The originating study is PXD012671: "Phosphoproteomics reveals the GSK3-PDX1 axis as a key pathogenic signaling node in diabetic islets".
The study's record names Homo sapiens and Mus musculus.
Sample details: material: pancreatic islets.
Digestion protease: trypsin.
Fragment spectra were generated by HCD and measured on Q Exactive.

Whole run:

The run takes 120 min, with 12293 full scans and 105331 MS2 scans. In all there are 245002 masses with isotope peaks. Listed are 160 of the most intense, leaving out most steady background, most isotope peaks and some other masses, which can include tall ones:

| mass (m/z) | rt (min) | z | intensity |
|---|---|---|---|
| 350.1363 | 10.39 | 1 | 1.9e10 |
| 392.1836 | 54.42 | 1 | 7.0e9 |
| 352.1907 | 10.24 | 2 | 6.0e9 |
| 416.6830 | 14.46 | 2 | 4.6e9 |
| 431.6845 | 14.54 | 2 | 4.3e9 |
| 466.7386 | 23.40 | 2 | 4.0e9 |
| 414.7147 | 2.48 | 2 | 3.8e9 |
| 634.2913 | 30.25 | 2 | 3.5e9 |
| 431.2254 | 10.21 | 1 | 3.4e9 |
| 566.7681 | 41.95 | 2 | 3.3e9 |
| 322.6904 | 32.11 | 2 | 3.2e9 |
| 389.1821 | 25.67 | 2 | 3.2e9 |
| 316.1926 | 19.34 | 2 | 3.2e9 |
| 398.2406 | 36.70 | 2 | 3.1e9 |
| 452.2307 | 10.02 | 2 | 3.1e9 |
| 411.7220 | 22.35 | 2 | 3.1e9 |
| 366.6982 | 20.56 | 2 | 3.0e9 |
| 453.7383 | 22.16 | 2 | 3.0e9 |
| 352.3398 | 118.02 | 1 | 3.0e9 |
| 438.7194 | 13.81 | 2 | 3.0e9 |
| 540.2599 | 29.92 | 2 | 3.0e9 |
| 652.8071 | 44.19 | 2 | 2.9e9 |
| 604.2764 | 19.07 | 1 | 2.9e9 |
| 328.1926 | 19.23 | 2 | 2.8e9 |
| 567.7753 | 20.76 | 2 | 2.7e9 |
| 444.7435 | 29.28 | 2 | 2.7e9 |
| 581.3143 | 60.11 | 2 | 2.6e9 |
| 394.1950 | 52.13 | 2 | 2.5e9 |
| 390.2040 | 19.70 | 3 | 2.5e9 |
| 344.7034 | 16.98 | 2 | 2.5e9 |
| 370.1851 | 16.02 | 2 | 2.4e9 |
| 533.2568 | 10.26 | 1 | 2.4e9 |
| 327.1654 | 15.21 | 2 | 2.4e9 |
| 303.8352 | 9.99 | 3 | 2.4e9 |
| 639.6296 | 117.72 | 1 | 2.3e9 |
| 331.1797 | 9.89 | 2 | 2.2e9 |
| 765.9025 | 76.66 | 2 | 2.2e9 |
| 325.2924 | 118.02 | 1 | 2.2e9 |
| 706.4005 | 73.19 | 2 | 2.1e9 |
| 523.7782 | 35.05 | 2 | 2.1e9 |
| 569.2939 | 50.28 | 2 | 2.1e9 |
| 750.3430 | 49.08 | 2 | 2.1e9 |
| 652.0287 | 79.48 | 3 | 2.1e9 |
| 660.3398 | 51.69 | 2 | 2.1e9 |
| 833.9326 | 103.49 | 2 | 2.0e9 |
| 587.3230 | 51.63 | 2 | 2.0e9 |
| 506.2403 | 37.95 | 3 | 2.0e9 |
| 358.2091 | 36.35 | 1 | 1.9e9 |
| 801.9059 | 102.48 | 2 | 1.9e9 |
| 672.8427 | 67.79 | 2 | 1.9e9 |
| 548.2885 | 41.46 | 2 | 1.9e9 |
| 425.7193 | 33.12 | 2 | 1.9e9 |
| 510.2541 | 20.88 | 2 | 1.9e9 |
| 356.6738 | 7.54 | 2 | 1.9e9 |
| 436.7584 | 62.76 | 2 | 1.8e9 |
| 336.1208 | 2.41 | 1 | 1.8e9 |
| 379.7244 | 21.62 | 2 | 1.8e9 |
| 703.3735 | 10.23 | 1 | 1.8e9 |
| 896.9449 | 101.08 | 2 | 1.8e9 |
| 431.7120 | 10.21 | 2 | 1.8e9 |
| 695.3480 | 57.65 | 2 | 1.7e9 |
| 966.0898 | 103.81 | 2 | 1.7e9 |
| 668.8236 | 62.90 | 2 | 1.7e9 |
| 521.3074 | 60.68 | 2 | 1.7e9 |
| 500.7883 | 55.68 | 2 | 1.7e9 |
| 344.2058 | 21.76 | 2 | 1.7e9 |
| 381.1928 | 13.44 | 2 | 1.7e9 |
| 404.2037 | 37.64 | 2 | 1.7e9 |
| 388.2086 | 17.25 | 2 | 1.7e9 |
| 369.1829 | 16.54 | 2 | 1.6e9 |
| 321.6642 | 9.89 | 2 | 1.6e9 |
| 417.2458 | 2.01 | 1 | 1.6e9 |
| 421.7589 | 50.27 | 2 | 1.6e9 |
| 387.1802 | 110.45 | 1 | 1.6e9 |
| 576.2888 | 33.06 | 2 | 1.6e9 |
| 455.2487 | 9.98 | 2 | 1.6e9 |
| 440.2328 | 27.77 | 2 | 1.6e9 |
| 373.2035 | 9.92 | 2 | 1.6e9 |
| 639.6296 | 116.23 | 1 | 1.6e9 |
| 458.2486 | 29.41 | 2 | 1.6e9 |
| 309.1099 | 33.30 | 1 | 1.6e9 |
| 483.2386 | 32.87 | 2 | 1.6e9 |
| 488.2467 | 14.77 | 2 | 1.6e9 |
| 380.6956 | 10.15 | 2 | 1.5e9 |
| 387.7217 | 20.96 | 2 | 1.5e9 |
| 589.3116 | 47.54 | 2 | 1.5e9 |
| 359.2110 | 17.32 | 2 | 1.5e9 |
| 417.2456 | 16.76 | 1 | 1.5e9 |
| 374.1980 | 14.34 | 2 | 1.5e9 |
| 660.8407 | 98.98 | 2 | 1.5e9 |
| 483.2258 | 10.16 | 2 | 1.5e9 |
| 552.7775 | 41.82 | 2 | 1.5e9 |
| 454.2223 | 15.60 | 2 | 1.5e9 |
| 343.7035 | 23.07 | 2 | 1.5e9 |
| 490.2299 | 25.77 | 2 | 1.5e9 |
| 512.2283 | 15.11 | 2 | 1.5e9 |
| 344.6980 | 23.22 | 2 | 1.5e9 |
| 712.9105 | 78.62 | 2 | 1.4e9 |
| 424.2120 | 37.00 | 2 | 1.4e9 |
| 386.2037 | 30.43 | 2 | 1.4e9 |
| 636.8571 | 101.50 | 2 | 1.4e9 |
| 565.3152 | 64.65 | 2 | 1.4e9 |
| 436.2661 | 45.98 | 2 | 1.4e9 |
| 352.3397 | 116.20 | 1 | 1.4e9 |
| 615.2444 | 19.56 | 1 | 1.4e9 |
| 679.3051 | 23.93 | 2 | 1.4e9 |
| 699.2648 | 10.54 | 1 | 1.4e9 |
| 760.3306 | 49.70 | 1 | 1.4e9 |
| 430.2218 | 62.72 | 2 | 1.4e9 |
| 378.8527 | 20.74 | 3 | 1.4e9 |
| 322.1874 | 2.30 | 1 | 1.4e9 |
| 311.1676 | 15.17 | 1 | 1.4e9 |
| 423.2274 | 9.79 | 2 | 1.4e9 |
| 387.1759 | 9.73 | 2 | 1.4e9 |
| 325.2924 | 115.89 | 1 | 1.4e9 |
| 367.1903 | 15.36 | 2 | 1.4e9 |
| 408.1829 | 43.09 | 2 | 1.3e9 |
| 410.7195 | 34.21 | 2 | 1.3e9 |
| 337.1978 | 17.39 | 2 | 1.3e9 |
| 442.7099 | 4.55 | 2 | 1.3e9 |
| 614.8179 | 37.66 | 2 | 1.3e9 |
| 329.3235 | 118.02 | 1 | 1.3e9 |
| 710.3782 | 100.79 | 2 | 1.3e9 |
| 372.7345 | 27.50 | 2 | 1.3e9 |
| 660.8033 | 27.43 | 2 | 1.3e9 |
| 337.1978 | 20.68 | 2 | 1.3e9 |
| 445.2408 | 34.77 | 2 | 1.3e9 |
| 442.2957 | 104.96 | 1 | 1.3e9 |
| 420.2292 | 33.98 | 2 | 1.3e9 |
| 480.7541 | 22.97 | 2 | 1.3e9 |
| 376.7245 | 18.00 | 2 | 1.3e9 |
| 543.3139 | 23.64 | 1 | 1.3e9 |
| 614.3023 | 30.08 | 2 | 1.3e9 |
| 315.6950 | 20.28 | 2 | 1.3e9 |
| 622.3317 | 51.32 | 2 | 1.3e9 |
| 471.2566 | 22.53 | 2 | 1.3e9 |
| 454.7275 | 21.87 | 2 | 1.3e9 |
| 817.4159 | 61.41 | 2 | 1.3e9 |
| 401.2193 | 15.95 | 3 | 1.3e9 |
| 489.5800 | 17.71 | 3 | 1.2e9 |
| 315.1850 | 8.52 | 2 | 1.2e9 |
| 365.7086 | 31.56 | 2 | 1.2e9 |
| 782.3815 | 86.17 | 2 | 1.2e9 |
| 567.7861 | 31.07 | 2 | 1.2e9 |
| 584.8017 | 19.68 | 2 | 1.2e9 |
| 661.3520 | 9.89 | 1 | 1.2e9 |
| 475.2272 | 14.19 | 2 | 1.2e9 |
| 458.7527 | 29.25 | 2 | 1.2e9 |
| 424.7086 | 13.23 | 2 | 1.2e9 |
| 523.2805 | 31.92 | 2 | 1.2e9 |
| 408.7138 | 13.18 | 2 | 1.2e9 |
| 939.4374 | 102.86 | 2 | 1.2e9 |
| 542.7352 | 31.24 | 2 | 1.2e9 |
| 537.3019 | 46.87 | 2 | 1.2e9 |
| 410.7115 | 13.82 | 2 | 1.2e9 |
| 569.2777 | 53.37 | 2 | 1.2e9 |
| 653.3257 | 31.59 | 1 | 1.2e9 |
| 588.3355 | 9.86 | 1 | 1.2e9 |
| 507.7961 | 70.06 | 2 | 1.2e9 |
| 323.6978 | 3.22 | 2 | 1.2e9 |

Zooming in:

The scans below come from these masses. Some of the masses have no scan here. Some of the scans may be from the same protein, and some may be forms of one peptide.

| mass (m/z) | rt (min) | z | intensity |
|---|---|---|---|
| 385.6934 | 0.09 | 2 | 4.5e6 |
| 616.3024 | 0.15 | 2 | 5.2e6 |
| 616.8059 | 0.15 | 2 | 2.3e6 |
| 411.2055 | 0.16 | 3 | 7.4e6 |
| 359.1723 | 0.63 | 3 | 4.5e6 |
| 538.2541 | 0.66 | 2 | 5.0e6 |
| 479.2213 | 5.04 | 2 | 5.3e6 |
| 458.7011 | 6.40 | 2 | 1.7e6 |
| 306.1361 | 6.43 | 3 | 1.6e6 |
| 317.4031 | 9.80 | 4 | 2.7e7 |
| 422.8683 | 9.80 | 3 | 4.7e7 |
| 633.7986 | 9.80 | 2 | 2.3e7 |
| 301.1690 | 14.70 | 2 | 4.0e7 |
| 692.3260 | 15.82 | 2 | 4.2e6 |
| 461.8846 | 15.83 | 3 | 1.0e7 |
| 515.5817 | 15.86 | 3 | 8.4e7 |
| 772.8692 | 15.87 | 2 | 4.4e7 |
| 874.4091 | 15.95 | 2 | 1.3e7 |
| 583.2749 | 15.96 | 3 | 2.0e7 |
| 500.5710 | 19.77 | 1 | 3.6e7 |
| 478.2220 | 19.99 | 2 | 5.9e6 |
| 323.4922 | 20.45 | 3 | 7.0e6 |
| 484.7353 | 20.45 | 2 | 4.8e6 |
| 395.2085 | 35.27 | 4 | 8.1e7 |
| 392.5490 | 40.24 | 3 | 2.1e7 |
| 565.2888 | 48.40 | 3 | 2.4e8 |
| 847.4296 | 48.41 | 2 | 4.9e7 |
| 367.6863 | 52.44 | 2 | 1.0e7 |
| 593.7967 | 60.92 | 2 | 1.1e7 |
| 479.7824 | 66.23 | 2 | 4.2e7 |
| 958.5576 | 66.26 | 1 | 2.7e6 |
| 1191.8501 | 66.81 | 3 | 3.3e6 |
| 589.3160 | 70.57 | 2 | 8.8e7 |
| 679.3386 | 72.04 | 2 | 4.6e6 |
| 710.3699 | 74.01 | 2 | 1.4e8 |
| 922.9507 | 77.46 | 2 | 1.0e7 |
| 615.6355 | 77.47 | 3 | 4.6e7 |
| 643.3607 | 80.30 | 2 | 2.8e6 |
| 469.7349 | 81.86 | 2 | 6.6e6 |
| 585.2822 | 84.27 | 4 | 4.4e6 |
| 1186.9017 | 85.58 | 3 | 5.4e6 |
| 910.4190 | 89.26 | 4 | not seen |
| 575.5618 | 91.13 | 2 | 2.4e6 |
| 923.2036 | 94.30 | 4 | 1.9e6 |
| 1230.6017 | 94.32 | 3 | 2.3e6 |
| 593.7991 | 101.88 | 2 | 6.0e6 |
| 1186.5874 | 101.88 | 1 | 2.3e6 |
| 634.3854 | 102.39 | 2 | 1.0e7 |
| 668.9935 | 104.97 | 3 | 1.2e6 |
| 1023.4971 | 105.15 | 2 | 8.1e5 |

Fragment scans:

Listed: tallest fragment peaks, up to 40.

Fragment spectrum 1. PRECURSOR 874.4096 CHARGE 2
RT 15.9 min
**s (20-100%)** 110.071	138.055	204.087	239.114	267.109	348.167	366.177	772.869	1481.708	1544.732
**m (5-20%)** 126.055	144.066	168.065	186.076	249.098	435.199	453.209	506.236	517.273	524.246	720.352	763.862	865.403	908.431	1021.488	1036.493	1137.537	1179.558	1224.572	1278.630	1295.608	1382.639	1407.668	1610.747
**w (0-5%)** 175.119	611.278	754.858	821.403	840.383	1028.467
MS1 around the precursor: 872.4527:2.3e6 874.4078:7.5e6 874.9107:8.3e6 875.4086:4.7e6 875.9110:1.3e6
Putative IDs:
* HEVSASTQSTPASSR with O-linked sugar of composition HexNAc1 (+203.079 Da) (unlocalised) | very likely, 90%
From: Spectrin beta chain, non-erythrocytic 1 (SPTBN1, Q01082)
Ions assigned:
175.119: y1
517.273: y5
1021.488: y10
1179.558: y12
1278.630: y13
1407.668: y14
267.109: b2
366.177: b3
453.209: b4
524.246: b5
611.278: b6
840.383: b8
1028.467: b10
249.098: b2-18
348.167: b3-18
435.199: b4-18
506.236: b5-18
239.114: a2
138.055: oxonium HexNAc fragment
144.066: oxonium HexNAc fragment
168.065: oxonium HexNAc-2H2O
186.076: oxonium HexNAc-H2O
204.087: oxonium HexNAc
772.869: Y0^2
1544.732: Y0
110.071: imm. H

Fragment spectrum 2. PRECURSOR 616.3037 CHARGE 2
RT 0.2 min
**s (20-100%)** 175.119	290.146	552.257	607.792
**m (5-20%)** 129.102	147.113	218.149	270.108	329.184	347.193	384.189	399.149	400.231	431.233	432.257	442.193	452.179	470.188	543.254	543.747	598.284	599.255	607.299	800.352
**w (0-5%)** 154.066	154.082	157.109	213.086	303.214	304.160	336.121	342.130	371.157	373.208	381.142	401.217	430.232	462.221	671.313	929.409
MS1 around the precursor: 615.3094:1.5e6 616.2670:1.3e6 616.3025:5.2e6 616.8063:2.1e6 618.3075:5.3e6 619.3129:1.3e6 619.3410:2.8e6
Putative IDs:
* RQQEEEERK | near certain, 98%
From: Spectrin beta chain, non-erythrocytic 1 (SPTBN1, Q01082)
Ions assigned:
147.113: y1
303.214: y2
432.257: y3
671.313: b5
800.352: b6
543.254: b8^2
129.102: y1-18
607.299: prec-18^2
607.792: prec-17^2

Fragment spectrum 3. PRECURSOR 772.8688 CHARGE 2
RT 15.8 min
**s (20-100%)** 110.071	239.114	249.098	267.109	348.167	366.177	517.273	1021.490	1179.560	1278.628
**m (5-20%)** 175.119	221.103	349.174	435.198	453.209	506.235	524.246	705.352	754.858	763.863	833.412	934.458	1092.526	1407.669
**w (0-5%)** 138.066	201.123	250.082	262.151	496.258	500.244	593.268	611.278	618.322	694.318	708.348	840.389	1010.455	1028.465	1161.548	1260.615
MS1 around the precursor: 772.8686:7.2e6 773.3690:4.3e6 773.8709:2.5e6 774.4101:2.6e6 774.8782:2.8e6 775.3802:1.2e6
Putative IDs:
* HEVSASTQSTPASSR | near certain, 99%
From: Spectrin beta chain, non-erythrocytic 1 (SPTBN1, Q01082)
Ions assigned:
175.119: y1
262.151: y2
517.273: y5
618.322: y6
705.352: y7
833.412: y8
934.458: y9
1021.490: y10
1092.526: y11
1179.560: y12
1278.628: y13
1407.669: y14
267.109: b2
366.177: b3
453.209: b4
524.246: b5
611.278: b6
840.389: b8
1028.465: b10
500.244: y5-17
1161.548: y12-18
1260.615: y13-18
249.098: b2-18
348.167: b3-18
435.198: b4-18
506.235: b5-18
593.268: b6-18
694.318: b7-18
1010.455: b10-18
239.114: a2
763.863: prec-18^2
110.071: imm. H

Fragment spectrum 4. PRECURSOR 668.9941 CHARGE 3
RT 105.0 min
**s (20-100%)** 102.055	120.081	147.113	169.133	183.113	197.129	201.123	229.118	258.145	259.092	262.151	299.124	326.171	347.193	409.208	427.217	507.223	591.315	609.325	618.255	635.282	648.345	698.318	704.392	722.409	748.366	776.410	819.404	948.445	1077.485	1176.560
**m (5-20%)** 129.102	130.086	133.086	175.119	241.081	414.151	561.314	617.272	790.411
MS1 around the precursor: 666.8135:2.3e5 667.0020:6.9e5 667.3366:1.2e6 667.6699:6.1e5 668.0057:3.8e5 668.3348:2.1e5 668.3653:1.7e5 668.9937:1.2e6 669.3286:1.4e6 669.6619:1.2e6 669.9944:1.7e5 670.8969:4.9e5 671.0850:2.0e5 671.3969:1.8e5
Putative IDs:
* IC(+57.02)P(+15.99)VETLVEEAIQC(+57.02)AEK | likely, 70%
From: Enoyl-CoA hydratase, mitochondrial (ECHS1, P30084), if the peptide is right
Ions assigned:
147.113: y1
347.193: y3
507.223: y4
635.282: y5
748.366: y6
819.404: y7
948.445: y8
1077.485: y9
1176.560: y10
129.102: y1-18
130.086: y1-17
258.145: y2-18
617.272: y5-18
618.255: y5-17
698.318: b6-18
201.123: internal VE-28
229.118: internal VE
241.081: internal EE-18
259.092: internal EE
102.055: imm. E

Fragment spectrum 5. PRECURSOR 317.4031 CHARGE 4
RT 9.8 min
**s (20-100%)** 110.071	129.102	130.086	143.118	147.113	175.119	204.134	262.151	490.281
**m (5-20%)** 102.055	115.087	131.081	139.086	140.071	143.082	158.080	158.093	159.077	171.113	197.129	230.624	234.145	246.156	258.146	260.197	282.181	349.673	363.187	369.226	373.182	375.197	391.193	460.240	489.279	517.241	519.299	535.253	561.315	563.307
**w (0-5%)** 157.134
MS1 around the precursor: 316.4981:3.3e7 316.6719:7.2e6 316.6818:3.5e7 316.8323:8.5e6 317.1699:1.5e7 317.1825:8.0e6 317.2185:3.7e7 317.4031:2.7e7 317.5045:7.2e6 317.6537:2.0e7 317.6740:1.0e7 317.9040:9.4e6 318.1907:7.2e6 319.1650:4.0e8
Putative IDs:
* QLM(+15.99)HSGHPSEK | very likely, 90%
From: Spectrin beta chain, non-erythrocytic 1 (SPTBN1, Q01082)
Ions assigned:
147.113: y1
363.187: y3
460.240: y4
230.624: y4^2
129.102: y1-18
130.086: y1-17
258.146: y2-18
102.055: imm. E
110.071: imm. H

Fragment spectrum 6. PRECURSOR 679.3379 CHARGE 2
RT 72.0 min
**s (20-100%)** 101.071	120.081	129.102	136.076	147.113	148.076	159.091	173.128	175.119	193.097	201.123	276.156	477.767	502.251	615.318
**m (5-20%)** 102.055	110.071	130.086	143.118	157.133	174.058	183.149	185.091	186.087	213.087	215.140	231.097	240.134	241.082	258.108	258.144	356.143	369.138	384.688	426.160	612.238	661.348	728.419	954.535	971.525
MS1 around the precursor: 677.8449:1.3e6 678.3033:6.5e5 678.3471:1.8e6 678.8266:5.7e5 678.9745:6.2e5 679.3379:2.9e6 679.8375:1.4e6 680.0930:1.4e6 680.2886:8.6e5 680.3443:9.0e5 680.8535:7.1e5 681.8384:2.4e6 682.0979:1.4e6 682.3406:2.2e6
Putative IDs:
* (+42.01)-METPPVNTIGEK | very likely, 90%
From: FK506-binding protein-like (FKBPL, Q9UIM3)
Ions assigned:
147.113: y1
276.156: y2
661.348: y6
954.535: y9
477.767: y9^2
174.058: b1
129.102: y1-18
130.086: y1-17
258.144: y2-18
102.055: imm. E

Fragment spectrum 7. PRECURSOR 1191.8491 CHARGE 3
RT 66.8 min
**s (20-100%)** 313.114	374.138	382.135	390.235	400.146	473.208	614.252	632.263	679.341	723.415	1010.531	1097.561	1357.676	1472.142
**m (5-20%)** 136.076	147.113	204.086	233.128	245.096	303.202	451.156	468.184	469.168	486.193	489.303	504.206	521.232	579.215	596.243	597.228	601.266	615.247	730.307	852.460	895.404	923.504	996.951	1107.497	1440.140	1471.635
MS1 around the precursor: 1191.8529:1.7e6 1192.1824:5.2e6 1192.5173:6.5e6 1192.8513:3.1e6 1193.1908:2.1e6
Putative IDs:
* QGSGSSQPM(+15.99)EVQEGYGFGSGDDPYSSAEPHVSGVK | very likely, 90%
From: Transcription intermediary factor 1-beta (TRIM28, Q13263)
Ions assigned:
147.113: y1
303.202: y3
390.235: y4
489.303: y5
723.415: y7
852.460: y8
923.504: y9
1010.531: y10
1097.561: y11
1357.676: y13
679.341: y13^2
996.951: y20^2
1471.635: y28^2
504.206: b6
632.263: b7
313.114: b4-17
400.146: b5-17
486.193: b6-18
614.252: b7-18
245.096: internal PM(+15.99)
374.138: internal PM(+15.99)E
473.208: internal PM(+15.99)EV
601.266: internal PM(+15.99)EVQ
730.307: internal PM(+15.99)EVQE
136.076: imm. Y
1472.142: y28^2 iso1

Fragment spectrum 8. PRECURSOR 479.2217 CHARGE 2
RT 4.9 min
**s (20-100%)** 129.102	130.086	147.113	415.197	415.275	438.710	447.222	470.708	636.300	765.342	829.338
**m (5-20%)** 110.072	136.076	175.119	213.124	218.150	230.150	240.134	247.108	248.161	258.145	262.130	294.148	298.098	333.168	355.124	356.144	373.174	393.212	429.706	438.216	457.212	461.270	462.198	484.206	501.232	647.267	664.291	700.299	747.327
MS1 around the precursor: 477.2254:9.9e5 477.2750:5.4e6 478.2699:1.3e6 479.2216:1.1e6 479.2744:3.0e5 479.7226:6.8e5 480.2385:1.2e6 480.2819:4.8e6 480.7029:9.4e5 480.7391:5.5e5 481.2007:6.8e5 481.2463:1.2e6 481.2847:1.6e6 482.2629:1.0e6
Putative IDs:
* KEDQYM(+15.99)K | near certain, 99%
From: Biliverdin reductase A (BLVRA, P53004)
Ions assigned:
147.113: y1
294.148: y2
457.212: y3
700.299: y5
829.338: y6
258.145: b2
373.174: b3
501.232: b4
664.291: b5
129.102: y1-18
130.086: y1-17
393.212: y3-64
765.342: y6-64
240.134: b2-18
356.144: b3-17
484.206: b4-17
647.267: b5-17
747.327: b6-64
230.150: a2
636.300: a5
447.222: prec-64^2
470.708: prec-17^2
136.076: imm. Y

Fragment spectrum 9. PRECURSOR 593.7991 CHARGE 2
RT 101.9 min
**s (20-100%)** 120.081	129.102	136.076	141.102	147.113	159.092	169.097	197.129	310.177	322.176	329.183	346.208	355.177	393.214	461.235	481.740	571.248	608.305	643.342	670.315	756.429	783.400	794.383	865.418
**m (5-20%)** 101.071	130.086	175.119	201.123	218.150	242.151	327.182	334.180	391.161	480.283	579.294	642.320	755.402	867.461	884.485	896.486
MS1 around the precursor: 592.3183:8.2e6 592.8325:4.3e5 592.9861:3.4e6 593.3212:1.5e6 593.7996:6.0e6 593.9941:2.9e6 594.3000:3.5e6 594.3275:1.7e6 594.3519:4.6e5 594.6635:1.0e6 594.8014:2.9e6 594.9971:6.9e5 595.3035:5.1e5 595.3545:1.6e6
Putative IDs:
* (-17.03)-QLPAWFDQAK | near certain, 99%
From: Plasma alpha-L-fucosidase (FUCA2, Q9BTY2)
Ions assigned:
147.113: y1
218.150: y2
346.208: y3
461.235: y4
608.305: y5
794.383: y6
865.418: y7
481.740: y8^2
322.176: b3
393.214: b4
579.294: b5
129.102: y1-18
130.086: y1-17
201.123: y2-17
329.183: y3-17
197.129: a2
141.102: internal PA-28
169.097: internal PA
355.177: internal PAW
391.161: internal FDQ
101.071: imm. Q
120.081: imm. F
159.092: imm. W

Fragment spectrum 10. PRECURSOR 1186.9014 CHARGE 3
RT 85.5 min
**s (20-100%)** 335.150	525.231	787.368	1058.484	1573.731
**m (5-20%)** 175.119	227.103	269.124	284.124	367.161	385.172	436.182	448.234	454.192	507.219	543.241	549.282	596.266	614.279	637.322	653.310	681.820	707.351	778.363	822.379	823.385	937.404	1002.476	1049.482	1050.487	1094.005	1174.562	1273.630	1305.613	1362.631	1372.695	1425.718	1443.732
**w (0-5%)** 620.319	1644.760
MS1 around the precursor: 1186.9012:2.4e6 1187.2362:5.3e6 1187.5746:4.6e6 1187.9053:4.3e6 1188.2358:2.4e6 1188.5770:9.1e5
Putative IDs:
* LASPSGSTSSGLEVVAPEGTSAPGGGPGTLDDSATIC(+57.02)R | very likely, 90%
From: Transcription intermediary factor 1-beta (TRIM28, Q13263)
Ions assigned:
175.119: y1
335.150: y2
448.234: y3
549.282: y4
620.319: y5
707.351: y6
822.379: y7
937.404: y8
1050.487: y9
1305.613: y12
653.310: y12^2
1362.631: y13
681.820: y13^2
1573.731: y16
787.368: y16^2
1644.760: y17
1058.484: y22^2
1094.005: y23^2
1174.562: b13
1273.630: b14
1372.695: b15
1443.732: b16
596.266: y11-17^2
778.363: y16-18^2
1049.482: y22-18^2
1425.718: b16-18
227.103: internal PE
269.124: internal PGGG
284.124: internal PEG
385.172: internal PEGT
543.241: internal PEGTSA

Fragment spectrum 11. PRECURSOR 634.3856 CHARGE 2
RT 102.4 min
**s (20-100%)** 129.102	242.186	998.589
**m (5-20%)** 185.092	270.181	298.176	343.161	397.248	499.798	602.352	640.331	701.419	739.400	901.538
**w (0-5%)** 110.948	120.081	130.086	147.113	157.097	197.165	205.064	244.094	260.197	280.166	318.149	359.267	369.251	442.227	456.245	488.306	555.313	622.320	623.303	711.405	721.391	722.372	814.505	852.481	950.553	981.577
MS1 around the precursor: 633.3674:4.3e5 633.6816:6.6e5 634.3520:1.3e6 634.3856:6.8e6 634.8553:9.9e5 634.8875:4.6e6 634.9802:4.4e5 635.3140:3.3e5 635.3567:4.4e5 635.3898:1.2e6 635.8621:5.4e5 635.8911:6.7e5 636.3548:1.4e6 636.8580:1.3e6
Putative IDs:
* (+57.02)-VLPSIVNEVLK | very likely, 85%
From: Prohibitin-2 (PHB2, Q99623)
Ions assigned:
147.113: y1
260.197: y2
359.267: y3
488.306: y4
602.352: y5
701.419: y6
814.505: y7
901.538: y8
998.589: y9
499.798: y9^2
157.097: b1
270.181: b2
130.086: y1-17
129.102: a1
242.186: a2
185.092: internal PS
244.094: internal NE
280.166: internal LPS-18
298.176: internal LPS
343.161: internal VNE
397.248: internal PSIV
442.227: internal VNEV
456.245: internal IVNE
640.331: internal PSIVNE

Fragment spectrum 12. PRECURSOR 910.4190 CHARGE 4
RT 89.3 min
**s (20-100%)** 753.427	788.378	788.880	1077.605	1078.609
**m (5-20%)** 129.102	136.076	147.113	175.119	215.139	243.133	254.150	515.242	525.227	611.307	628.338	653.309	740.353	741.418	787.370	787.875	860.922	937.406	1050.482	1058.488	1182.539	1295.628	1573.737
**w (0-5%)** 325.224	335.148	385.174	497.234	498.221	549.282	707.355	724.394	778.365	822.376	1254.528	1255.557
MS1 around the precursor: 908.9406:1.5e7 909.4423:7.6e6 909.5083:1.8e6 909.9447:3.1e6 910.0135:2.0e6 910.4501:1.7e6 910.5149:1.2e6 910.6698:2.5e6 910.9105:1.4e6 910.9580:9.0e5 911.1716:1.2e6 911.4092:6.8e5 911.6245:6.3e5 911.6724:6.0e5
Relative to scan 10, this peptide measures about 79.96 Da heavier. Shared peaks include scan 10's y6, y7, y8, y9, y12^2, y16, y16^2 and y22^2. Shifted by that mass: scan 10's b13 to 1254.528.
Putative IDs:
* LAS(+79.97)PSGSTSSGLEVVAPEGTSAPGGGPGTLDDSATIC(+57.02)R | toss-up, 50%
* LASPSGS(+79.97)TSSGLEVVAPEGTSAPGGGPGTLDDSATIC(+57.02)R | long shot, 10%
* LASPSGSTS(+79.97)SGLEVVAPEGTSAPGGGPGTLDDSATIC(+57.02)R | long shot, 10%
* LASPSGSTSS(+79.97)GLEVVAPEGTSAPGGGPGTLDDSATIC(+57.02)R | long shot, 10%
From: Transcription intermediary factor 1-beta (TRIM28, Q13263), if the peptide is right
Ions assigned for the leading candidate:
175.119: y1
335.148: y2
549.282: y4
707.355: y6
822.376: y7
937.406: y8
1050.482: y9
653.309: y12^2
1573.737: y16
787.370: y16^2
1058.488: y22^2
1254.528: b13
778.365: y16-18^2
254.150: b3-98
787.875: y16^2 iso1

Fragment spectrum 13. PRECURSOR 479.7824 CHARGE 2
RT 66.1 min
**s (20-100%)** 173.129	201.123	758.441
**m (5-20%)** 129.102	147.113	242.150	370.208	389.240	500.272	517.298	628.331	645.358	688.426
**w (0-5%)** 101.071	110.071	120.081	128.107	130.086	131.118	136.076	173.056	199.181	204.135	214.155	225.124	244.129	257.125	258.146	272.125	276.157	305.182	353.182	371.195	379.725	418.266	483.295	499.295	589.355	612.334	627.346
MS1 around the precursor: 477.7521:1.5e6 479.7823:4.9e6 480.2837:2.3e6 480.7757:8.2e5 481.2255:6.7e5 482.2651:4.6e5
Putative IDs:
* SLIQQLEK | near certain, 99%
From: DExD/H box helicase 60 (Ddx60, E9PZQ1, Mus musculus)
Ions assigned:
147.113: y1
276.157: y2
389.240: y3
517.298: y4
645.358: y5
758.441: y6
379.725: y6^2
201.123: b2
129.102: y1-18
130.086: y1-17
258.146: y2-18
500.272: y4-17
627.346: y5-18
628.331: y5-17
173.129: a2
214.155: internal IQ-28
242.150: internal IQ
257.125: internal QQ
353.182: internal QLE-18
370.208: internal IQQ
371.195: internal QLE
483.295: internal LIQQ
101.071: imm. Q

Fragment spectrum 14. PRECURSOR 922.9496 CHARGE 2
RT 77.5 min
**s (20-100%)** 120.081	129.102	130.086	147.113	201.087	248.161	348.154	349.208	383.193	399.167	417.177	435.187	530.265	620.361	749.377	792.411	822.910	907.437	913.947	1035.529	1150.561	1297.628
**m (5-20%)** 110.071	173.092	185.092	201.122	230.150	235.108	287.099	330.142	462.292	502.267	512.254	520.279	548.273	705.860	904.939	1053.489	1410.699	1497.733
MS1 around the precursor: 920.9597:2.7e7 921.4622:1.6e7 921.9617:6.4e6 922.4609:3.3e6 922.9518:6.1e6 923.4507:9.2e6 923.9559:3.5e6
Putative IDs:
* EAFSLFDKDGDGTITTK | near certain, 99%
From: Calmodulin-1 (CALM1, P0DP23)
Ions assigned:
147.113: y1
248.161: y2
349.208: y3
462.292: y4
620.361: y6
792.411: y8
907.437: y9
1035.529: y10
1150.561: y11
1297.628: y12
705.860: y13^2
1497.733: y14
749.377: y14^2
822.910: y15^2
201.087: b2
348.154: b3
435.187: b4
548.273: b5
1053.489: b9
129.102: y1-18
130.086: y1-17
230.150: y2-18
330.142: b3-18
417.177: b4-18
530.265: b5-18
173.092: a2
520.279: a5
913.947: prec-18^2
201.122: internal SL
235.108: internal FS
120.081: imm. F

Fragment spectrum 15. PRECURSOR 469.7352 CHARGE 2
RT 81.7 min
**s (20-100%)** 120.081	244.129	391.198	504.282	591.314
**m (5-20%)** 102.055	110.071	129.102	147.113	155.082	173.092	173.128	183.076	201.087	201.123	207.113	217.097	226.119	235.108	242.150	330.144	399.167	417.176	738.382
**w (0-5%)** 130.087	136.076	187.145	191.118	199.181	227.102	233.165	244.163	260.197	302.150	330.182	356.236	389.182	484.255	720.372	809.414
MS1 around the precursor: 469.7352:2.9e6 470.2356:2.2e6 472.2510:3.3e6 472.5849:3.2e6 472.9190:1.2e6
Against scan 14, the neutral mass is about 906.43 Da lighter. Recurring here: scan 14's b2 and y1. Shifted by that mass: that scan's y11 to 244.129 (y2 here), y12 to 391.198 (y3 here), y14 to 591.314 (y5 here).
Putative IDs:
* EAFSLFD(-18.01)K | very likely, 90%
From: Calmodulin-1 (CALM1, P0DP23) (or a close relative)
Ions assigned:
147.113: y1
244.129: y2
391.198: y3
504.282: y4
591.314: y5
738.382: y6
809.414: y7
201.087: b2
129.102: y1-18
130.087: y1-17
226.119: y2-18
227.102: y2-17
720.372: y6-18
183.076: b2-18
330.144: b3-18
417.176: b4-18
102.055: a1
173.092: a2
173.128: internal SL-28
201.123: internal SL
207.113: internal FS-28
217.097: internal FS-18
235.108: internal FS
120.081: imm. F

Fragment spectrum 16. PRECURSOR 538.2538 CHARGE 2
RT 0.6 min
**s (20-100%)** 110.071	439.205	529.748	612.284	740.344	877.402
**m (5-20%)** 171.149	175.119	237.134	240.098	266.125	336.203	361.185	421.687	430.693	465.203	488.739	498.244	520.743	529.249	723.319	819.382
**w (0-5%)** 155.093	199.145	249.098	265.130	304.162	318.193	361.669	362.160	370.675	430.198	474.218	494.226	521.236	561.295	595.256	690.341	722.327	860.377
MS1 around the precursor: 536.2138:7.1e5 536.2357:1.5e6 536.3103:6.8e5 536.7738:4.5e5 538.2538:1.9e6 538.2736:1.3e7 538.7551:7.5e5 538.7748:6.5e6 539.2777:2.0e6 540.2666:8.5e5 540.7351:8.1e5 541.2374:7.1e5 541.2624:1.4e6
Putative IDs:
* QQEEEERK | very likely, 90%
From: Spectrin beta chain, non-erythrocytic 1 (SPTBN1, Q01082)
Ions assigned:
561.295: y4
690.341: y5
819.382: y6
474.218: y7^2
465.203: b7^2
240.098: b2-17
529.249: prec-18^2
529.748: prec-17^2
Looks chimeric with: VVHQNHGER (2+, m/z 538.27): y1 175.119, b2 199.145, y2 304.162, b3 336.203, y3 361.185, y4 498.244, y5 612.284, y6 740.344, y7 877.402

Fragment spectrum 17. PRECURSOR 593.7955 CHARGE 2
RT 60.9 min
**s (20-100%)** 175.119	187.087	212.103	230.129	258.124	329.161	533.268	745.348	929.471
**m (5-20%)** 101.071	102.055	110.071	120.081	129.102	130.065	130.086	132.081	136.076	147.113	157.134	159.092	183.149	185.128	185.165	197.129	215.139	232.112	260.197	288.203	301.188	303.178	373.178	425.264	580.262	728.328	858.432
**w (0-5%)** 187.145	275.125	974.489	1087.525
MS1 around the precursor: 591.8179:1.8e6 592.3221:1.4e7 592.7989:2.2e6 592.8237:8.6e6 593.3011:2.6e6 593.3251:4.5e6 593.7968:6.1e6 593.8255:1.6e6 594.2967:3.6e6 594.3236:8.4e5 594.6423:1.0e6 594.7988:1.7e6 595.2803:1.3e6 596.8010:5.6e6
Putative IDs:
* AWAIPDTEQR | near certain, 99%
From: Exocyst complex component 7 (EXOC7, Q9UPT5)
Ions assigned:
175.119: y1
303.178: y2
533.268: y4
745.348: y6
373.178: y6^2
858.432: y7
929.471: y8
258.124: b2
329.161: b3
728.328: y6-17
230.129: a2
157.134: internal AI-28
185.128: internal AI
101.071: imm. Q
102.055: imm. E
159.092: imm. W

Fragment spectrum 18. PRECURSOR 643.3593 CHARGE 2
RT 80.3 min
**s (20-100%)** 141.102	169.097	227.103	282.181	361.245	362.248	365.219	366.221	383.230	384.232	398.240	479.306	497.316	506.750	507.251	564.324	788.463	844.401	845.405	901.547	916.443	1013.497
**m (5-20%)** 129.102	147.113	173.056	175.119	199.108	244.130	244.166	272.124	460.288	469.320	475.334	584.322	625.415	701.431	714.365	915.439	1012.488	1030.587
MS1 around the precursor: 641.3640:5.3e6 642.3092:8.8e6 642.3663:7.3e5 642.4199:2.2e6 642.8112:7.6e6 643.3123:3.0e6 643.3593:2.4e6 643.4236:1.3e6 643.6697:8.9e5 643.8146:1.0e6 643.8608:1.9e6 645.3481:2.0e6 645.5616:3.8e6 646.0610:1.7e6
Putative IDs:
* TGPELSQLTALR | very likely, 90%
From: Serine/threonine-protein kinase LMTK2 (LMTK2, Q8IWU2)
Ions assigned:
175.119: y1
460.288: y4
701.431: y6
788.463: y7
901.547: y8
1030.587: y9
564.324: y10^2
584.322: y11-17^2
Looks chimeric with: DGVPAMEWPGPK (2+, m/z 642.31): y1 147.113, b2 173.056, y2 244.166, b3 272.124, y4 398.240, y7 844.401, y8 915.439, y9 1012.488

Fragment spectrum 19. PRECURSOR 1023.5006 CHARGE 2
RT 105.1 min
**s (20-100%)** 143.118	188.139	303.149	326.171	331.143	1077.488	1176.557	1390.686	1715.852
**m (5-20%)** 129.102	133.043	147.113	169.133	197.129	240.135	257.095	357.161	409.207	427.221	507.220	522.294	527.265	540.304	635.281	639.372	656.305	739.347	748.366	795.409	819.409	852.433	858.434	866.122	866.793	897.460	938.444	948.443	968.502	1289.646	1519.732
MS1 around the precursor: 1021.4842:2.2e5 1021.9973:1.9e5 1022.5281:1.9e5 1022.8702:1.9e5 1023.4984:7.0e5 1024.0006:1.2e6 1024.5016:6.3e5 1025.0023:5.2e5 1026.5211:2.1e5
Putative IDs:
* (+57.02)-IC(+57.02)PVETLVEEAIQC(+57.02)AEK | likely, 80%
From: Enoyl-CoA hydratase, mitochondrial (ECHS1, P30084), if the peptide is right
Ions assigned:
147.113: y1
507.220: y4
635.281: y5
748.366: y6
819.409: y7
948.443: y8
1077.488: y9
1176.557: y10
1289.646: y11
1390.686: y12
1519.732: y13
1715.852: y15
858.434: y15^2
938.444: y16^2
331.143: b2
527.265: b4
656.305: b5
129.102: y1-18
739.347: b6-18
852.433: b7-18
143.118: a1
303.149: a2
169.133: internal PV-28
197.129: internal PV
326.171: internal PVE
357.161: internal C(+57.02)PV
427.221: internal PVET
540.304: internal PVETL
639.372: internal PVETLV
133.043: imm. C(cam)

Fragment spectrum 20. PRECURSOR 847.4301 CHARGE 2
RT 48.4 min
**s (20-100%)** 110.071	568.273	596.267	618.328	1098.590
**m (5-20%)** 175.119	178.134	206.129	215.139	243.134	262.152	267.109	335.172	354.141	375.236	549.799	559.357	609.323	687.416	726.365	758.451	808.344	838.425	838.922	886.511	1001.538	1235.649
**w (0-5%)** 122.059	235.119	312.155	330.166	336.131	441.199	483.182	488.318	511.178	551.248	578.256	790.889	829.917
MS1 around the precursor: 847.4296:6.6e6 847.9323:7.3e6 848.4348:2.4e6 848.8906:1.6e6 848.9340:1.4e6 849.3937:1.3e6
Putative IDs:
* LESEHPDQAQAILSR | near certain, 99%
From: Spectrin beta chain, non-erythrocytic 1 (SPTBN1, Q01082)
Ions assigned:
175.119: y1
262.152: y2
375.236: y3
488.318: y4
559.357: y5
687.416: y6
758.451: y7
886.511: y8
1001.538: y9
1098.590: y10
549.799: y10^2
1235.649: y11
618.328: y11^2
726.365: y13^2
790.889: y14^2
243.134: b2
330.166: b3
596.267: b5
808.344: b7
609.323: y11-18^2
312.155: b3-18
441.199: b4-18
578.256: b5-18
215.139: a2
568.273: a5
838.425: prec-18^2
838.922: prec-17^2
235.119: internal HP
267.109: internal EH
336.131: internal SEH-18
354.141: internal SEH
483.182: internal ESEH
110.071: imm. H

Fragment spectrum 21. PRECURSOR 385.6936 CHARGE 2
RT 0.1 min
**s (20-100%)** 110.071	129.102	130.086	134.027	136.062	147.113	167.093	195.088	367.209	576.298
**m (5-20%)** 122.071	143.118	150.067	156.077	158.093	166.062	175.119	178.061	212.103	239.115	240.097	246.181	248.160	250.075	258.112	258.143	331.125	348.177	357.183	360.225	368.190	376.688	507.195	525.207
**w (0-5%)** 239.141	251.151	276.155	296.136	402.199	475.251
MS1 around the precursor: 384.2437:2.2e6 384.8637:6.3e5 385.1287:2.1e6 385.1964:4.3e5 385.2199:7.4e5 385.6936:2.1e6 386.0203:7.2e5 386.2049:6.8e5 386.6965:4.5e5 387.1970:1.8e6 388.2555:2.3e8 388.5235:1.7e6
Putative IDs:
* GHTDNVK | near certain, 99%
From: WD repeat-containing protein 48 (WDR48, Q8TAF3)
Ions assigned:
147.113: y1
246.181: y2
360.225: y3
475.251: y4
576.298: y5
357.183: y6^2
195.088: b2
296.136: b3
525.207: b5
129.102: y1-18
130.086: y1-17
348.177: y6-18^2
507.195: b5-18
167.093: a2
376.688: prec-18^2
331.125: internal TDN
110.071: imm. H

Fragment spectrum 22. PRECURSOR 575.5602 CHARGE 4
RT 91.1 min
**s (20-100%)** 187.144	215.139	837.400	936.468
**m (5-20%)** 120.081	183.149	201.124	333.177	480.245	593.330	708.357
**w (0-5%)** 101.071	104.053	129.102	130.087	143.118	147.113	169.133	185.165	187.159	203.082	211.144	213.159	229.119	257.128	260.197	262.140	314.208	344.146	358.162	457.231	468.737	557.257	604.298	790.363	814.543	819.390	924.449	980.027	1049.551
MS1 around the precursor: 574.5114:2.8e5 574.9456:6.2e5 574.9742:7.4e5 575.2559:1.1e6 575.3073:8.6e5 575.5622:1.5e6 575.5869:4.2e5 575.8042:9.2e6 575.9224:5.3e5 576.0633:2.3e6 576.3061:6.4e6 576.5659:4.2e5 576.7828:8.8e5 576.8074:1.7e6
Putative IDs:
* MPLATSTD(-18.01)HGHNLQTVQLLIK | long shot, 20%
* MPLATST(-18.01)DHGHNLQTVQLLIK | long shot, 5%
* MPLAT(-18.01)STDHGHNLQTVQLLIK | long shot, 5%
* MPLATS(-18.01)TDHGHNLQTVQLLIK | long shot, 5%
From: Spectrin beta chain, non-erythrocytic 1 (SPTBN1, Q01082), if the peptide is right
Ions assigned for the leading candidate:
147.113: y1
260.197: y2
187.144: y3^2
814.543: y7
129.102: y1-18
130.087: y1-17
101.071: imm. Q
104.053: imm. M

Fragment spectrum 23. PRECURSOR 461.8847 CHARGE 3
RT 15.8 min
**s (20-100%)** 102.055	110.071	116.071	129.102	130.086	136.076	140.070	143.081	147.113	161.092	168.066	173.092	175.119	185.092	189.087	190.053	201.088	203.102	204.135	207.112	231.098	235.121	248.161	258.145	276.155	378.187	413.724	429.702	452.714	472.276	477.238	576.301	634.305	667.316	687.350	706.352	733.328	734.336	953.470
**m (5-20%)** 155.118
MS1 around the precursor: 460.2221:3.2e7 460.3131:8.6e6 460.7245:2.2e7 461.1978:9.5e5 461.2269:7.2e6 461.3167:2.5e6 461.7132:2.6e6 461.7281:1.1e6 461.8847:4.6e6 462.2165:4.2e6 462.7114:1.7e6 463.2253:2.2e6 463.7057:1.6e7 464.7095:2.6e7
Putative IDs:
* TEAEPTHVNEEK | near certain, 99%
From: A-kinase anchor protein 12 (AKAP12, Q02952)
Ions assigned:
147.113: y1
276.155: y2
203.102: y3^2
378.187: y6^2
953.470: y8
477.238: y8^2
231.098: b2
129.102: y1-18
130.086: y1-17
258.145: y2-18
102.055: imm. E
110.071: imm. H

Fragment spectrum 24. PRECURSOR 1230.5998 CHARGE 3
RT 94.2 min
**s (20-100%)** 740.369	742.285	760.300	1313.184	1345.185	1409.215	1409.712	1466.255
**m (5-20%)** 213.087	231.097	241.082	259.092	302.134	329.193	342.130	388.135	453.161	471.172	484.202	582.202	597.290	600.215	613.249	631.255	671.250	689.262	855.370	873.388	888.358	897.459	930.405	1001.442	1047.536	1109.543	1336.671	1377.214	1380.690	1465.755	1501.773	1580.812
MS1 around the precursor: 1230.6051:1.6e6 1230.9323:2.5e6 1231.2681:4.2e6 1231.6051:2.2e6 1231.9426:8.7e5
Putative IDs:
* EEETEAAIGAPPTATEGPETKPVLM(+15.99)ALAEGPGAEGPR | very likely, 90%
From: Transcription intermediary factor 1-beta (TRIM28, Q13263)
Ions assigned:
329.193: y3
740.369: y8
1580.812: y16
1345.185: y27^2
1380.690: y28^2
1409.215: y29^2
1465.755: y30^2
259.092: b2
388.135: b3
689.262: b6
760.300: b7
873.388: b8
930.405: b9
1001.442: b10
1313.184: y27-64^2
1336.671: y27-17^2
1377.214: y29-64^2
241.082: b2-18
471.172: b4-18
600.215: b5-18
671.250: b6-18
742.285: b7-18
855.370: b8-18
231.097: a2
302.134: internal TEA
597.290: internal PPTATE
1409.712: y29^2 iso1
1466.255: y30^2 iso1

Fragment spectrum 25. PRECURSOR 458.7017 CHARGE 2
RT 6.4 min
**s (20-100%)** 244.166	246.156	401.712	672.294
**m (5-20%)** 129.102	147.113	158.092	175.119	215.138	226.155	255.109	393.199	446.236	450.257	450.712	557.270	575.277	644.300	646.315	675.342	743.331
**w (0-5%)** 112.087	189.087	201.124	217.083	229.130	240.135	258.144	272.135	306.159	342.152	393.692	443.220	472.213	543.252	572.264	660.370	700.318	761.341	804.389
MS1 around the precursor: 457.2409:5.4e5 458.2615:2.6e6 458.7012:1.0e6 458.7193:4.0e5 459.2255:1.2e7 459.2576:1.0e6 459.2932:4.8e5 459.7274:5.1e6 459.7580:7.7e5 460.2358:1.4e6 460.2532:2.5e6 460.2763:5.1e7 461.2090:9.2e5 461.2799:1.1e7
Putative IDs:
* SEQEHMR | very likely, 90%
From: Serine/threonine-protein kinase LMTK2 (LMTK2, Q8IWU2)
Ions assigned:
175.119: y1
306.159: y2
443.220: y3
572.264: y4
700.318: y5
217.083: b2
158.092: y1-17
342.152: y5-17^2
189.087: a2
112.087: imm. R-17

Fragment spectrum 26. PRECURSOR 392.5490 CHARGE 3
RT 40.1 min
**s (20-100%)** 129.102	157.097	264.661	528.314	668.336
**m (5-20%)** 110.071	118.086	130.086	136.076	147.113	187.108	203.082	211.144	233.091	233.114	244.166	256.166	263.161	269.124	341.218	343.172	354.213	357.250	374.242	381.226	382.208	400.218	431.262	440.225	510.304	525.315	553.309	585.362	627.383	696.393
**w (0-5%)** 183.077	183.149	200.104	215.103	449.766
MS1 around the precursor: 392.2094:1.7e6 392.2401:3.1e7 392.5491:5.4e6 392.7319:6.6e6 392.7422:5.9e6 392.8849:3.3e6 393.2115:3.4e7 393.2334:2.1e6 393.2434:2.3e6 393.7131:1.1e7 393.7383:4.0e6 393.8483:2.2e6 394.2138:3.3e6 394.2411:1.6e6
Putative IDs:
* YNPGHLLPHK | very likely, 90%
From: Plasma alpha-L-fucosidase (FUCA2, Q9BTY2)
Ions assigned:
147.113: y1
381.226: y3
449.766: y8^2
129.102: y1-18
130.086: y1-17
110.071: imm. H
136.076: imm. Y

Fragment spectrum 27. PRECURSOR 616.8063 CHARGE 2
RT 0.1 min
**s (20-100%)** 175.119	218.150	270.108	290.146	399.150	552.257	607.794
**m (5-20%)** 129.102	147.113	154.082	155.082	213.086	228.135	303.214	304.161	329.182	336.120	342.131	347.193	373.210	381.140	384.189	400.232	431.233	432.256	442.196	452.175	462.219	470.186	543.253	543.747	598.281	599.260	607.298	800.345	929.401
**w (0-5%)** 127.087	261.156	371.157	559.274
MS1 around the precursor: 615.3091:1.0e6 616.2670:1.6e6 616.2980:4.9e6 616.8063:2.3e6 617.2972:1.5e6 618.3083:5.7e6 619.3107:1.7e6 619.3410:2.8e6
Putative IDs:
* RQQEEEERK as its M+1 isotope | toss-up, 50%
From: Spectrin beta chain, non-erythrocytic 1 (SPTBN1, Q01082), if the peptide is right
Ions assigned:
147.113: y1
303.214: y2
432.256: y3
929.401: b7
543.253: b8^2
129.102: y1-18
607.298: prec-18^2
607.794: prec-17^2

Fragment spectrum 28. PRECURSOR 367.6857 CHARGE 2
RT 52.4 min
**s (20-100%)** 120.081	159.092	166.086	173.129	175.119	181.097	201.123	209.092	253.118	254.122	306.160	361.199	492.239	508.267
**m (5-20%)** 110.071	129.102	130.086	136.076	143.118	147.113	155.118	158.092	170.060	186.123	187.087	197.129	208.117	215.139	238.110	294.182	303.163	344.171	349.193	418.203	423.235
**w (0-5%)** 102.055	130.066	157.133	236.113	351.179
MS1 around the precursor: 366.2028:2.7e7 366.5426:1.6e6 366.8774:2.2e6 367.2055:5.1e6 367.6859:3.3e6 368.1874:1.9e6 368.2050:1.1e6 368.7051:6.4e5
Putative IDs: no reliable match

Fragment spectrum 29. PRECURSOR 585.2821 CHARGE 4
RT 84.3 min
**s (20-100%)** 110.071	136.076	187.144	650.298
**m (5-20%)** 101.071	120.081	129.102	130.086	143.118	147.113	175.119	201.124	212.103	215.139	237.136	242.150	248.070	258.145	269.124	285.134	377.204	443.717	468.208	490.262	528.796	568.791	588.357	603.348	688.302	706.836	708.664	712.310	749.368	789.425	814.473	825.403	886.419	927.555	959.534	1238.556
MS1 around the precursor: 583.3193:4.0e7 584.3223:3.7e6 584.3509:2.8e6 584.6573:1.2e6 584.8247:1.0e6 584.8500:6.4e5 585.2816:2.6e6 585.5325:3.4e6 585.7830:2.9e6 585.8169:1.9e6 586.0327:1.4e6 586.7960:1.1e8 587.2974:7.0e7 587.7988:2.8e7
Putative IDs:
* TLSC(+57.02)LDHVISYYHVASDTEK | very likely, 90%
From: Exocyst complex component 7 (EXOC7, Q9UPT5)
Ions assigned:
147.113: y1
377.204: y3
650.298: y6
749.368: y7
886.419: y8
443.717: y8^2
706.836: y12^2
708.664: y18^3
215.139: b2
129.102: y1-18
130.086: y1-17
258.145: y2-18
187.144: a2
201.124: internal LS
237.136: internal HV
248.070: internal SC(+57.02)
110.071: imm. H
136.076: imm. Y

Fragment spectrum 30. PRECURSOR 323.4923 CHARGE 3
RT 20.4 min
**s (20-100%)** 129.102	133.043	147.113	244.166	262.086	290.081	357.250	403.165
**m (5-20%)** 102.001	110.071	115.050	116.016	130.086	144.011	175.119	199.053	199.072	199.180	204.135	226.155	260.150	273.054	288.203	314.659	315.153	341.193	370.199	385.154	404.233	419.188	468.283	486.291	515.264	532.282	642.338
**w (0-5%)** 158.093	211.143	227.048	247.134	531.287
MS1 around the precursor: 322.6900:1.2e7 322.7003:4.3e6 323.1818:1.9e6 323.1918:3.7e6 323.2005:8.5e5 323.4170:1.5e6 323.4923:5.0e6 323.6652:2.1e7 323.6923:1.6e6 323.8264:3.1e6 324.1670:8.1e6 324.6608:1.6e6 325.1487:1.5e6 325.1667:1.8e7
Putative IDs:
* GGDPGLMHGK | near certain, 99%
From: Retinol dehydrogenase 14 (RDH14, Q9HBH5)
Ions assigned:
147.113: y1
204.135: y2
341.193: y3
642.338: y6
370.199: y7^2
247.134: y7^3
115.050: b2
129.102: y1-18
130.086: y1-17
110.071: imm. H

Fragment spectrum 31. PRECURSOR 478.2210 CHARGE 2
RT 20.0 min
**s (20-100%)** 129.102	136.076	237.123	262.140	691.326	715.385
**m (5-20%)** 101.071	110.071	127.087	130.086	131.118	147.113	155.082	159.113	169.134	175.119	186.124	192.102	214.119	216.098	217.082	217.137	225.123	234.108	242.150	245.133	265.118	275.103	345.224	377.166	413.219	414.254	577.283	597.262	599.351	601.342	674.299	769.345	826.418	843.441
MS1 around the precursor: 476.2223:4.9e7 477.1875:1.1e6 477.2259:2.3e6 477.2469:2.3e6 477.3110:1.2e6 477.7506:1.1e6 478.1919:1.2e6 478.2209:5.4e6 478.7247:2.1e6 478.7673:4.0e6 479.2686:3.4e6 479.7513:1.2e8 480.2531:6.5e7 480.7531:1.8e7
Putative IDs:
* TYNVTDDK | near certain, 99%
From: cGMP-inhibited 3',5'-cyclic phosphodiesterase 3A (PDE3A, Q14432)
Ions assigned:
147.113: y1
262.140: y2
377.166: y3
577.283: y5
691.326: y6
265.118: b2
129.102: y1-18
130.086: y1-17
674.299: y6-17
237.123: a2
186.124: internal NV-28
214.119: internal NV
217.082: internal TD
136.076: imm. Y
Looks chimeric with: IQNGAQGIR (2+, m/z 478.77): y1 175.119, b2 242.150, y3 345.224, y6 601.342, y7 715.385, y8 843.441

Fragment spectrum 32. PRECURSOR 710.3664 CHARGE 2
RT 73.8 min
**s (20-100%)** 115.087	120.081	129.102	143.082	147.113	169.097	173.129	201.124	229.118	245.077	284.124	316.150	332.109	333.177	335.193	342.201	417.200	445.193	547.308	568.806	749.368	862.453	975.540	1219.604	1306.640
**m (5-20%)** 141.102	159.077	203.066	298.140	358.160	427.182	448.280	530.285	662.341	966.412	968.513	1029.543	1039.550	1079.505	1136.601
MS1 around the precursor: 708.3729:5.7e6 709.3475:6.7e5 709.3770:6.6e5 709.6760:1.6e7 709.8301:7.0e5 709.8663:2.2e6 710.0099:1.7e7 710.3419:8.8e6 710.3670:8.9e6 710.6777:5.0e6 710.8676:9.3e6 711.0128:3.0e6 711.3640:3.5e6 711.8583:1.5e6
Putative IDs:
* ISDEILSDTIGEK | near certain, 99%
From: Transmembrane protein 184C (TMEM184C, Q9NVA4)
Ions assigned:
147.113: y1
333.177: y3
547.308: y5
662.341: y6
749.368: y7
862.453: y8
975.540: y9
1219.604: y11
1306.640: y12
201.124: b2
316.150: b3
445.193: b4
129.102: y1-18
530.285: y5-17
298.140: b3-18
427.182: b4-18
173.129: a2
417.200: a4
203.066: internal SD
245.077: internal DE
332.109: internal SDE
358.160: internal DEI

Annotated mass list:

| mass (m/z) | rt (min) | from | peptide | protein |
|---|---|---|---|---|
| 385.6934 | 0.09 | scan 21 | GHTDNVK | WDR48 |
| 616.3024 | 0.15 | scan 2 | RQQEEEERK | SPTBN1 |
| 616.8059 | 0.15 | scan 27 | RQQEEEERK as its M+1 isotope (only a guess) | SPTBN1, if the peptide is right |
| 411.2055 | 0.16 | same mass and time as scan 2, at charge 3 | RQQEEEERK | SPTBN1 |
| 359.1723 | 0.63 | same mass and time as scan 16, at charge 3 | QQEEEERK | SPTBN1 |
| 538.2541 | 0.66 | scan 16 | QQEEEERK | SPTBN1 |
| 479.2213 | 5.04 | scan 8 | KEDQYM(+15.99)K | BLVRA |
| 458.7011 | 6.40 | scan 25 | SEQEHMR | LMTK2 |
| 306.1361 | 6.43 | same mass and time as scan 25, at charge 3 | SEQEHMR | LMTK2 |
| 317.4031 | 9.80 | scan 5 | QLM(+15.99)HSGHPSEK | SPTBN1 |
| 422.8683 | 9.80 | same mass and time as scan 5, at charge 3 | QLM(+15.99)HSGHPSEK | SPTBN1 |
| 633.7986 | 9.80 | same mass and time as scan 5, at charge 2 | QLM(+15.99)HSGHPSEK | SPTBN1 |
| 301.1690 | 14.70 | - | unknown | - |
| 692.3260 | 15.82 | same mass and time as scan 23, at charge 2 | TEAEPTHVNEEK | AKAP12 |
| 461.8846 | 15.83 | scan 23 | TEAEPTHVNEEK | AKAP12 |
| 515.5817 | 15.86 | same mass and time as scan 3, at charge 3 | HEVSASTQSTPASSR | SPTBN1 |
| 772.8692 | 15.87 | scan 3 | HEVSASTQSTPASSR | SPTBN1 |
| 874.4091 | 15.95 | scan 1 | HEVSASTQSTPASSR plus O-linked sugar of composition HexNAc1 (+203.079 Da), site not determined | SPTBN1 |
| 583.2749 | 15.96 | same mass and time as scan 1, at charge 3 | HEVSASTQSTPASSR with O-linked sugar of composition HexNAc1 (+203.079 Da); the site is not settled | SPTBN1 |
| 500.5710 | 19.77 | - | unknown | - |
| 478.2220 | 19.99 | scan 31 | TYNVTDDK | PDE3A |
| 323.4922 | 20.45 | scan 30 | GGDPGLMHGK | RDH14 |
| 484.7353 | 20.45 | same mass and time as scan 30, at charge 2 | GGDPGLMHGK | RDH14 |
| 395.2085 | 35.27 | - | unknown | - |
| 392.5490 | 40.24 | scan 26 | YNPGHLLPHK | FUCA2 |
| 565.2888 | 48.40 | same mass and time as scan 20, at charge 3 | LESEHPDQAQAILSR | SPTBN1 |
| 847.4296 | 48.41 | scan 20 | LESEHPDQAQAILSR | SPTBN1 |
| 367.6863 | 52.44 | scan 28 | unknown | - |
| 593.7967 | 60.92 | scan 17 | AWAIPDTEQR | EXOC7 |
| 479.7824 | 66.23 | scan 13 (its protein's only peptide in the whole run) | SLIQQLEK | Ddx60 (rests on one peptide) |
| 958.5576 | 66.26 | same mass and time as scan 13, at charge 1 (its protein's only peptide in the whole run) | SLIQQLEK | Ddx60 (rests on one peptide) |
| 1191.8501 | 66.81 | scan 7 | QGSGSSQPM(+15.99)EVQEGYGFGSGDDPYSSAEPHVSGVK | TRIM28 |
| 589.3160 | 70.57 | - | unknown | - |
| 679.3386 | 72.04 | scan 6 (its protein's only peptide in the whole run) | (+42.01)-METPPVNTIGEK | FKBPL (rests on one peptide) |
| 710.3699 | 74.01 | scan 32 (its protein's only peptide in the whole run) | ISDEILSDTIGEK | TMEM184C (rests on one peptide) |
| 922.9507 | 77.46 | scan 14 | EAFSLFDKDGDGTITTK | CALM1 |
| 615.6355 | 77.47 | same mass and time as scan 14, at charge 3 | EAFSLFDKDGDGTITTK | CALM1 |
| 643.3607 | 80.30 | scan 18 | TGPELSQLTALR | LMTK2 |
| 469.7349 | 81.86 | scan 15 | EAFSLFD(-18.01)K | CALM1 (or a close relative) |
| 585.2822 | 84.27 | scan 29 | TLSC(+57.02)LDHVISYYHVASDTEK | EXOC7 |
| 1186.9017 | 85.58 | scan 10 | LASPSGSTSSGLEVVAPEGTSAPGGGPGTLDDSATIC(+57.02)R | TRIM28 |
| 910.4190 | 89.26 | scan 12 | LAS(+79.97)PSGSTSSGLEVVAPEGTSAPGGGPGTLDDSATIC(+57.02)R (uncertain) | TRIM28, if the peptide is right |
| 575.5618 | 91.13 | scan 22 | MPLATSTD(-18.01)HGHNLQTVQLLIK (only a guess) | SPTBN1, if the peptide is right |
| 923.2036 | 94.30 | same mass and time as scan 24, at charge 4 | EEETEAAIGAPPTATEGPETKPVLM(+15.99)ALAEGPGAEGPR | TRIM28 |
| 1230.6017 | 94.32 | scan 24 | EEETEAAIGAPPTATEGPETKPVLM(+15.99)ALAEGPGAEGPR | TRIM28 |
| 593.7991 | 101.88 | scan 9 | (-17.03)-QLPAWFDQAK | FUCA2 |
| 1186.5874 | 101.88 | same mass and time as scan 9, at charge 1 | (-17.03)-QLPAWFDQAK | FUCA2 |
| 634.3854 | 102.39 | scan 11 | (+57.02)-VLPSIVNEVLK | PHB2 |
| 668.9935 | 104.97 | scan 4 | IC(+57.02)P(+15.99)VETLVEEAIQC(+57.02)AEK (uncertain) | ECHS1, if the peptide is right |
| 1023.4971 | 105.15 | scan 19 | (+57.02)-IC(+57.02)PVETLVEEAIQC(+57.02)AEK (uncertain) | ECHS1, if the peptide is right |

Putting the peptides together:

- Scans 1, 2, 3, 5, 16 and 20: 5 peptides of Spectrin beta chain, non-erythrocytic 1 (SPTBN1, Q01082). These scans cover residues 914-924, 1022-1036, 2089-2097 and 2311-2325 of its 2364 residues. Scans 22 and 27 may belong here too.
- Scans 7, 10 and 24: 3 peptides of Transcription intermediary factor 1-beta (TRIM28, Q13263). These scans cover residues 435-469 and 555-629 of its 835 residues. Scan 12 may belong here too.
- Scans 9 and 26: 2 peptides of Plasma alpha-L-fucosidase (FUCA2, Q9BTY2). These scans cover residues 45-54 and 281-290 of its 467 residues.
- Scans 14 and 15: 2 peptides of Calmodulin-1 (CALM1, P0DP23). These scans cover residues 15-31 of its 149 residues. 1 of the peptides could also come from a close relative.
- Scans 17 and 29: 2 peptides of Exocyst complex component 7 (EXOC7, Q9UPT5). These scans cover residues 80-99 and 672-681 of its 735 residues.
- Scans 18 and 25: 2 peptides of Serine/threonine-protein kinase LMTK2 (LMTK2, Q8IWU2). These scans cover residues 228-234 and 582-593 of its 1503 residues.